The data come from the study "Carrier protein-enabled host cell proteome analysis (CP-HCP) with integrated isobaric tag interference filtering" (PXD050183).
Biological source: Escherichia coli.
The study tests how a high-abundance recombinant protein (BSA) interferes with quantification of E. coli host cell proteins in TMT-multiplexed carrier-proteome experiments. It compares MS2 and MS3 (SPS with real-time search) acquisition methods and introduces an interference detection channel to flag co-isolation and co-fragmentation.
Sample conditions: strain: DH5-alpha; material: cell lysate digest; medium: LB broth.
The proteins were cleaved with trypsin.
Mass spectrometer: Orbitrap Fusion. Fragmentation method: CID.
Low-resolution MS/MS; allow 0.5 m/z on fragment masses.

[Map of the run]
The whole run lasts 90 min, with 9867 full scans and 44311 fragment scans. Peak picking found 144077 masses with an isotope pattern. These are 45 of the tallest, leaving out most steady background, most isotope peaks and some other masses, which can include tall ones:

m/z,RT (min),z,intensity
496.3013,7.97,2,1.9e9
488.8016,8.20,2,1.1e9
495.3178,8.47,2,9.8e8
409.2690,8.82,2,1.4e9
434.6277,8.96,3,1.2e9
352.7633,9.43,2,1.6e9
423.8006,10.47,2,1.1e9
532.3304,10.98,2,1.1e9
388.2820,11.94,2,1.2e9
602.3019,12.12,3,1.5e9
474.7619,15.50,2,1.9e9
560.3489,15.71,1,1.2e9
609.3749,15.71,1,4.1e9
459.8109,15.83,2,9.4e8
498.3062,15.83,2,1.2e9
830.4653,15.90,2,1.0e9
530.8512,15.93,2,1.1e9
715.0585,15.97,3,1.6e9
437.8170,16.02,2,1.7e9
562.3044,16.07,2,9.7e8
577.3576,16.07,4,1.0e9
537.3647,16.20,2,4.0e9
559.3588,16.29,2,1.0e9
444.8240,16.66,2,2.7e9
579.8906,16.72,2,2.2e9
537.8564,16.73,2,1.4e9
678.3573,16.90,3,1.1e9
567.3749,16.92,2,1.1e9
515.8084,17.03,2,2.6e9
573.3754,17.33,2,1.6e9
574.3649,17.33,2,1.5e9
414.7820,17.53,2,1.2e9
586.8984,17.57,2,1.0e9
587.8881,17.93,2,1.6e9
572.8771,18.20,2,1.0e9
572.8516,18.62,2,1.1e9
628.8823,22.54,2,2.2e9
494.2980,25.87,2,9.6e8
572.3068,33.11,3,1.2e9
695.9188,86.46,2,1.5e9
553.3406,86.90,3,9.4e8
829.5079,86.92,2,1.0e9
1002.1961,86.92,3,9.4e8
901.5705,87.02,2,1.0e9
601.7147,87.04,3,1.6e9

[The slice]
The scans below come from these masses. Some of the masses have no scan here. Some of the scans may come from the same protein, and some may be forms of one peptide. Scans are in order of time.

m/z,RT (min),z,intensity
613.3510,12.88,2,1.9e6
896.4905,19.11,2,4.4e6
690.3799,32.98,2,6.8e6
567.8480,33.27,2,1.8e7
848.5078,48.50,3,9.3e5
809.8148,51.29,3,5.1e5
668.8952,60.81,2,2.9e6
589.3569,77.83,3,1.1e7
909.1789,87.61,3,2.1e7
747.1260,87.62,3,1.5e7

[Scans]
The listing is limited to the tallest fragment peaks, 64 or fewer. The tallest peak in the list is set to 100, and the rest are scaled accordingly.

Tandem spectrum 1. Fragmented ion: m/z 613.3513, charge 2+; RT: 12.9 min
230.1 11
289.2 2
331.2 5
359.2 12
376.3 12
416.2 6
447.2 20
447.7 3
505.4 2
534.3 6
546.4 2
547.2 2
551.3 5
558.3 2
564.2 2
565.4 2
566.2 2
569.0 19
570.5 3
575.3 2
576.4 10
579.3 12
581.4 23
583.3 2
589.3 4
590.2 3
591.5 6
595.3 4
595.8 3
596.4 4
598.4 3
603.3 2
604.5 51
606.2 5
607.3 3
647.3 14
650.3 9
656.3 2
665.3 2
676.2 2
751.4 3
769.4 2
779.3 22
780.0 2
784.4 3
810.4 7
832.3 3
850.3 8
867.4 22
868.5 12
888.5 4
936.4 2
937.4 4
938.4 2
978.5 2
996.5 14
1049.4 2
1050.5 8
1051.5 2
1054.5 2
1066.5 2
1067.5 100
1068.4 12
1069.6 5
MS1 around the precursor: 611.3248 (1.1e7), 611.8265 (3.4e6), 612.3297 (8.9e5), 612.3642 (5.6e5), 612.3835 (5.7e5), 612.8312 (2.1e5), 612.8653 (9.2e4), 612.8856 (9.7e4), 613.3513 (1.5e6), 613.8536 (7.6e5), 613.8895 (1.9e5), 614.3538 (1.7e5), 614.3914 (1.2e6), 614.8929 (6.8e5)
Matches:
- [+229.1629]-EGYAEAK[+229.1629]: 0.99
Source protein: Valine--tRNA ligase (valS, P07118)
Matched peaks: 376.3 is y1+, 447.2 is y2+, 576.4 is y3+, 647.3 is y4+, 810.4 is y5+, 867.4 is y6+, 359.2 is b1+, 416.2 is b2+, 579.3 is b3+, 650.3 is b4+, 779.3 is b5+, 850.3 is b6+, 558.3 is y3-H2O+, 832.3 is b6-H2O+, 331.2 is a1+, 551.3 is a3+, 751.4 is a5+, 604.5 is precursor-H2O++, 868.5 is y6+ M+1

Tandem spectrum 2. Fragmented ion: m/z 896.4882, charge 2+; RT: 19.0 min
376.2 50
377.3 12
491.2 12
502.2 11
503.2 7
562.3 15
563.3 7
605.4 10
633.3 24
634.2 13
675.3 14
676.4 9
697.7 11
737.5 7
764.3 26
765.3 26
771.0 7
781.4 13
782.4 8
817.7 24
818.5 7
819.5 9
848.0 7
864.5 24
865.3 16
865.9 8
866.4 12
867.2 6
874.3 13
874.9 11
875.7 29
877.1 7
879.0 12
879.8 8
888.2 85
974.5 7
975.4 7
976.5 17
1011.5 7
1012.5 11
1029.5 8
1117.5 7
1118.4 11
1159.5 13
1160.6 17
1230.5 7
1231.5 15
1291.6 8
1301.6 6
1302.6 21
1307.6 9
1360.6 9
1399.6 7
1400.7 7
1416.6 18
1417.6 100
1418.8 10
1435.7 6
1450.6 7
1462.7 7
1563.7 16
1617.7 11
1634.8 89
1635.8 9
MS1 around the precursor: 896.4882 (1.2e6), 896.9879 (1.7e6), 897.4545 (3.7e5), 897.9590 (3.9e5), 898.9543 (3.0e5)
Matches:
- [+229.1629]-TGNMMQPQLADK[+229.1629]: 0.99
Source protein: Valine--tRNA ligase (valS, P07118)
Matched peaks: 376.2 is y1+, 491.2 is y2+, 562.3 is y3+, 675.3 is y4+, 1159.5 is y8+, 502.2 is b3+, 633.3 is b4+, 764.3 is b5+, 1117.5 is b8+, 1230.5 is b9+, 1301.6 is b10+, 1416.6 is b11+, 1011.5 is y7-NH3+, 874.3 is b6-H2O+, 1399.6 is b11-NH3+, 605.4 is a4+, 377.3 is y1+ M+1, 563.3 is y3+ M+1, 634.2 is b4+ M+1, 1400.7 is b11-NH3+ M+1

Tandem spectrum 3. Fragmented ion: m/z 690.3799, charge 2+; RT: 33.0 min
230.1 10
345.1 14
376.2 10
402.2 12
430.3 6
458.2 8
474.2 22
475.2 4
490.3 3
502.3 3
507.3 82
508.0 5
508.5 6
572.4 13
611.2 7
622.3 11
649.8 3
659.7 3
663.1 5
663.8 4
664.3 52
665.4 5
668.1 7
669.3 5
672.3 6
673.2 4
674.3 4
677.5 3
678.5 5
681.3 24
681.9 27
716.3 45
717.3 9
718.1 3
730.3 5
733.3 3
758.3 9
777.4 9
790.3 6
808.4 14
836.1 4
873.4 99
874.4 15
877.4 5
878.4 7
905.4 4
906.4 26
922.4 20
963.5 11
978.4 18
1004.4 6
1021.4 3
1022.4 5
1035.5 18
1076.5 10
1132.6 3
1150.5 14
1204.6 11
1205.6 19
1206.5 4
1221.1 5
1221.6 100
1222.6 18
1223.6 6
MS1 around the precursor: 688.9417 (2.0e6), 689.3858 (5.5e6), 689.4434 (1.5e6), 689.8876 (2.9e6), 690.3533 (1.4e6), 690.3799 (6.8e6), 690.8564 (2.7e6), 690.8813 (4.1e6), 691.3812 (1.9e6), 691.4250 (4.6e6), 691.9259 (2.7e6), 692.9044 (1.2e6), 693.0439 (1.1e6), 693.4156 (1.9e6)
Matches:
- [+229.1629]-DINWDMK[+229.1629]: 0.99
Source protein: Valine--tRNA ligase (valS, P07118)
Matched peaks: 376.2 is y1+, 507.3 is y2+, 622.3 is y3+, 808.4 is y4+, 922.4 is y5+, 1035.5 is y6+, 345.1 is b1+, 458.2 is b2+, 572.4 is b3+, 758.3 is b4+, 873.4 is b5+, 1004.4 is b6+, 490.3 is y2-NH3+, 905.4 is y5-NH3+, 430.3 is a2+, 730.3 is a4+, 681.3 is precursor-H2O++, 874.4 is b5+ M+1

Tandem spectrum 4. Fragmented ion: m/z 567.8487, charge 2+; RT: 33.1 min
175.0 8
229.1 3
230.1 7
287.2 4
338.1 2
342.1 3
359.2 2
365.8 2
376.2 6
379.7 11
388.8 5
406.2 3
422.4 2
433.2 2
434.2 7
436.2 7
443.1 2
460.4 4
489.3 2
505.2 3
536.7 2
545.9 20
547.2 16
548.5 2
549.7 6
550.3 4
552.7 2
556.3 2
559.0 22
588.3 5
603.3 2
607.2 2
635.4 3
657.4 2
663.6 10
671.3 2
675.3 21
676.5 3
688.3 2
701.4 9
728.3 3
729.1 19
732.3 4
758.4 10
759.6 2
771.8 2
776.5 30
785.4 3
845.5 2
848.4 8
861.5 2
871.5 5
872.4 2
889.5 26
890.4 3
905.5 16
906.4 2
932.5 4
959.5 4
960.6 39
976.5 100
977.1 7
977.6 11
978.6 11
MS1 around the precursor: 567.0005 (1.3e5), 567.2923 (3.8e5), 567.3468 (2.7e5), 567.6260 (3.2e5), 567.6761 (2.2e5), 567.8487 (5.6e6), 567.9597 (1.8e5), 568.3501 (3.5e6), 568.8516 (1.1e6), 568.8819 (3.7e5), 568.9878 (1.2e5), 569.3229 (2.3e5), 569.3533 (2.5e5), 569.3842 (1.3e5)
Matches:
- [+229.1629]-GFLQTLAR: 0.99
Source protein: Valine--tRNA ligase (valS, P07118)
Matched peaks: 175.0 is y1+, 359.2 is y3+, 460.4 is y4+, 588.3 is y5+, 701.4 is y6+, 848.4 is y7+, 287.2 is b1+, 434.2 is b2+, 547.2 is b3+, 675.3 is b4+, 776.5 is b5+, 889.5 is b6+, 960.6 is b7+, 229.1 is y2-NH3+, 758.4 is b5-H2O+, 871.5 is b6-H2O+, 406.2 is a2+, 861.5 is a6+, 932.5 is a7+, 559.0 is precursor-H2O++, 676.5 is b4+ M+1, 759.6 is b5-H2O+ M+1, 890.4 is b6+ M+1

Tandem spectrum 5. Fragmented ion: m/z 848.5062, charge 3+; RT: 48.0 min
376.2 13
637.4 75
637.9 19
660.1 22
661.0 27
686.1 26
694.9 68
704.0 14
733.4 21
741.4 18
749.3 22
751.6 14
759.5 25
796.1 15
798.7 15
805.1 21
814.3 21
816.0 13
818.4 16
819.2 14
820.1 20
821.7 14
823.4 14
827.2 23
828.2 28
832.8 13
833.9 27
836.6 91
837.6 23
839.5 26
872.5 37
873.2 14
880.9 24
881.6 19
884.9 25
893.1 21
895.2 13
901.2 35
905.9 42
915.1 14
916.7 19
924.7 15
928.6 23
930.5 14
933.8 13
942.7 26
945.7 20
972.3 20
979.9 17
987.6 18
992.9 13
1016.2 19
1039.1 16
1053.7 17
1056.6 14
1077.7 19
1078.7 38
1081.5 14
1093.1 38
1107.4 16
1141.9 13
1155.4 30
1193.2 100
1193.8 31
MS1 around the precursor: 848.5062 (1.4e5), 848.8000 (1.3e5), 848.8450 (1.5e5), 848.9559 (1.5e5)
Matches:
- [+229.1629]-ESITVLPADDK[+229.1629]GPVSVTK[+229.1629]: 0.99
Source protein: Valine--tRNA ligase (valS, P07118)
Matched peaks: 376.2 is y1+, 637.4 is y8++, 694.9 is y9++, 836.6 is y12++, 893.1 is y13++, 942.7 is y14++, 992.9 is y15++, 1093.1 is y17++, 660.1 is b4+, 759.5 is b5+, 872.5 is b6+, 1155.4 is b9+, 814.3 is b11++, 741.4 is b5-H2O+

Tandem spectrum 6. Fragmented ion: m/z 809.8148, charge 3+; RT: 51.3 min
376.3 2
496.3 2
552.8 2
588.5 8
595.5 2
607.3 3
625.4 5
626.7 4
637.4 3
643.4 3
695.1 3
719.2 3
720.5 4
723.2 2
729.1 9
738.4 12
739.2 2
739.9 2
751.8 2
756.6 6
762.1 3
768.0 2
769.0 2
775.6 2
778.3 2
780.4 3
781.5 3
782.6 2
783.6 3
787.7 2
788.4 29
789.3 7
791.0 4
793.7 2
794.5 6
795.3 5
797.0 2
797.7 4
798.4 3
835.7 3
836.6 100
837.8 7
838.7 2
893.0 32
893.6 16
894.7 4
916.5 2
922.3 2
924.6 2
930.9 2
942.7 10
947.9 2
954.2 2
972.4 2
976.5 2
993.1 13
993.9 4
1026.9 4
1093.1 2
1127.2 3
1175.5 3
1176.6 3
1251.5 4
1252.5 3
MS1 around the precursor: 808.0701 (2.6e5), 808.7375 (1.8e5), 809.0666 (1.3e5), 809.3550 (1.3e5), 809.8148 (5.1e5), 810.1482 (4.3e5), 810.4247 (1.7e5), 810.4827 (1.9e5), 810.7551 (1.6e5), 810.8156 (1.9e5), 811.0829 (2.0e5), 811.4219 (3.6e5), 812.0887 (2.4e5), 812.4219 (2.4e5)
Relative to scan 5, the neutral mass is about 116.07 Da lighter. The peaks in common include that scan's y1+, y9++, y12++, y13++, y14++ and y15++. Moved by the same mass: that scan's b5+ to 643.4 (b6+ here).
Matches:
- LESITVLPADDK[+229.1629]GPVSVTK[+229.1629]: 0.99
Source protein: Valine--tRNA ligase (valS, P07118)
Matched peaks: 376.3 is y1+, 916.5 is y7+, 695.1 is y9++, 788.4 is y11++, 836.6 is y12++, 893.0 is y13++, 942.7 is y14++, 993.1 is y15++, 729.1 is y17+++, 643.4 is b6+, 924.6 is b9+, 625.4 is b6-H2O+, 738.4 is b7-H2O+, 739.2 is b7-H2O+ M+1

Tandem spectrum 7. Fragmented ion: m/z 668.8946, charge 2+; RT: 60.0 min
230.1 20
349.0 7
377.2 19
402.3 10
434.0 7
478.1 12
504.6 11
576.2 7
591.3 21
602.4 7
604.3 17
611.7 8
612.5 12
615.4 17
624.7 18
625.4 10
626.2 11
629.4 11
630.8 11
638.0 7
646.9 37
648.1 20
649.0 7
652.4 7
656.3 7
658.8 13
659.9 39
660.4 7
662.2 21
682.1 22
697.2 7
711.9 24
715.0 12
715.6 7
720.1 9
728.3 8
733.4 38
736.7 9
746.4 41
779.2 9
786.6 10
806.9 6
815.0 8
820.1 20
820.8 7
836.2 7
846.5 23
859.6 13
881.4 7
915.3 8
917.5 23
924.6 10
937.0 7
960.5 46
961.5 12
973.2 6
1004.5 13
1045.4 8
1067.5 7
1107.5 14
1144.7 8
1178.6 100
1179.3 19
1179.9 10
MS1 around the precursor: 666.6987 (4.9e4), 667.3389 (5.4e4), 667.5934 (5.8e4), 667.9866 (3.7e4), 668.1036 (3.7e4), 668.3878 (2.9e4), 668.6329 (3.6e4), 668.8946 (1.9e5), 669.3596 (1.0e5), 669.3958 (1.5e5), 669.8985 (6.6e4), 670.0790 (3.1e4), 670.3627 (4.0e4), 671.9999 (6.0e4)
Matches:
- [+229.1629]-FTLAALASTGR: 0.99
Source protein: Valine--tRNA ligase (valS, P07118)
Matched peaks: 604.3 is y6+, 746.4 is y8+, 859.6 is y9+, 960.5 is y10+, 377.2 is b1+, 478.1 is b2+, 591.3 is b3+, 733.4 is b5+, 846.5 is b6+, 917.5 is b7+, 1004.5 is b8+, 1144.7 is b10-H2O+, 659.9 is precursor-H2O++, 961.5 is y10+ M+1

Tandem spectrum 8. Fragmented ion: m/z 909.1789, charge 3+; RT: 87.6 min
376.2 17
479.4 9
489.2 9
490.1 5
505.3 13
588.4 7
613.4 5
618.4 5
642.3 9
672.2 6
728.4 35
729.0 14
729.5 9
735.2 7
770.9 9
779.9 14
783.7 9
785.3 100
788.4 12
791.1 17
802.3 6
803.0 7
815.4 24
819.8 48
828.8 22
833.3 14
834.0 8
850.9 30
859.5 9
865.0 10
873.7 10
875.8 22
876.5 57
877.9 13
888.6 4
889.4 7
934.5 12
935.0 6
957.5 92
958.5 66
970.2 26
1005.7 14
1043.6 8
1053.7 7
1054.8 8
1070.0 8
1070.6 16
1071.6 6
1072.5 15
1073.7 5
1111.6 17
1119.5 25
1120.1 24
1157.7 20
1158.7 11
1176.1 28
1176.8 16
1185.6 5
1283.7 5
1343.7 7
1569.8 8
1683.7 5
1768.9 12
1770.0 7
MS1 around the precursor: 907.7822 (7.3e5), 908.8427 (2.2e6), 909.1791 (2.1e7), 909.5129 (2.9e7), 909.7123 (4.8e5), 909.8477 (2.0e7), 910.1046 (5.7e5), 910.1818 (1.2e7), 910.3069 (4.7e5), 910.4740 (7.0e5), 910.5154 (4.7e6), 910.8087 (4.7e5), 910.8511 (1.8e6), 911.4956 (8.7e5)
Matches:
- [+229.1629]-GNVIDPLDMVDGISLPELLEK[+229.1629]: 0.99
Source protein: Valine--tRNA ligase (valS, P07118)
Matched peaks: 376.2 is y1+, 505.3 is y2+, 618.4 is y3+, 957.5 is y6+, 479.4 is y6++, 1070.6 is y7+, 1157.7 is y8+, 613.4 is b4+, 1283.7 is b10+, 642.3 is b10++, 785.3 is b13++, 1768.9 is b15+, 1054.8 is b18++, 1176.1 is b20++, 819.8 is b14-H2O++, 875.8 is b15-H2O++, 728.4 is b5+ or b12++, 958.5 is y6+ M+1, 1071.6 is y7+ M+1, 1158.7 is y8+ M+1, 1770.0 is b15+ M+1

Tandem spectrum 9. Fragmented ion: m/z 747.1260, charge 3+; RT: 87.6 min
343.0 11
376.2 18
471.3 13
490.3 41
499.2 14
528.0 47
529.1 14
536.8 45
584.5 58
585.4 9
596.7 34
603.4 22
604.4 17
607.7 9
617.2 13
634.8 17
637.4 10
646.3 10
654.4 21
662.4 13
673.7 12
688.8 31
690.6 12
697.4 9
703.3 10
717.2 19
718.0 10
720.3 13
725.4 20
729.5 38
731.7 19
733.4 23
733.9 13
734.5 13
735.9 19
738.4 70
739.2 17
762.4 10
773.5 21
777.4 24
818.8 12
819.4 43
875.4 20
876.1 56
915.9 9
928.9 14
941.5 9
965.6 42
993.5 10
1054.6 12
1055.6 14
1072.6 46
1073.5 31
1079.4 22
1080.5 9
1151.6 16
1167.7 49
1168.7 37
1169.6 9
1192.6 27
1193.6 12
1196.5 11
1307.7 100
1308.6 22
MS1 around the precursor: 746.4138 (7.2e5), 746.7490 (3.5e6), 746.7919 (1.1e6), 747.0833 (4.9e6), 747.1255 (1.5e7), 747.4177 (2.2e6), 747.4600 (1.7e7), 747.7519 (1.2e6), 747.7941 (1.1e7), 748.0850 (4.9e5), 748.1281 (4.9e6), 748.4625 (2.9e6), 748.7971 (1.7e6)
Matches:
- [+229.1629]-IIDGAELLIPMAGLINK[+229.1629]: 0.99
Source protein: Valine--tRNA ligase (valS, P07118)
Matched peaks: 376.2 is y1+, 490.3 is y2+, 603.4 is y3+, 773.5 is y5+, 1072.6 is y8+, 536.8 is y8++, 941.5 is b7+, 1054.6 is b8+, 528.0 is b8++, 1167.7 is b9+, 584.5 is b9++, 733.9 is b12++, 819.4 is b14++, 1055.6 is y8-NH3+, 1073.5 is y8+ M+1, 1168.7 is b9+ M+1

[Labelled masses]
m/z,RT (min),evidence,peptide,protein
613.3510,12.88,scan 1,[+229.1629]-EGYAEAK[+229.1629],valS
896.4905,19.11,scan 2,[+229.1629]-TGNMMQPQLADK[+229.1629],valS
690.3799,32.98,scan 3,[+229.1629]-DINWDMK[+229.1629],valS
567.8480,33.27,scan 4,[+229.1629]-GFLQTLAR,valS
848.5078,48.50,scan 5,[+229.1629]-ESITVLPADDK[+229.1629]GPVSVTK[+229.1629],valS
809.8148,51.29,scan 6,LESITVLPADDK[+229.1629]GPVSVTK[+229.1629],valS
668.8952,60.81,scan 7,[+229.1629]-FTLAALASTGR,valS
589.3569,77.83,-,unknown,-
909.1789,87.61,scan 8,[+229.1629]-GNVIDPLDMVDGISLPELLEK[+229.1629],valS
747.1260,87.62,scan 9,[+229.1629]-IIDGAELLIPMAGLINK[+229.1629],valS

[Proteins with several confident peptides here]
- Scans 1, 2, 3, 4, 5, 6, 7, 8 and 9: 9 peptides of Valine--tRNA ligase (valS, P07118). These scans cover residues 560-580, 582-593, 616-633, 842-885 and 932-938 of its 951 residues.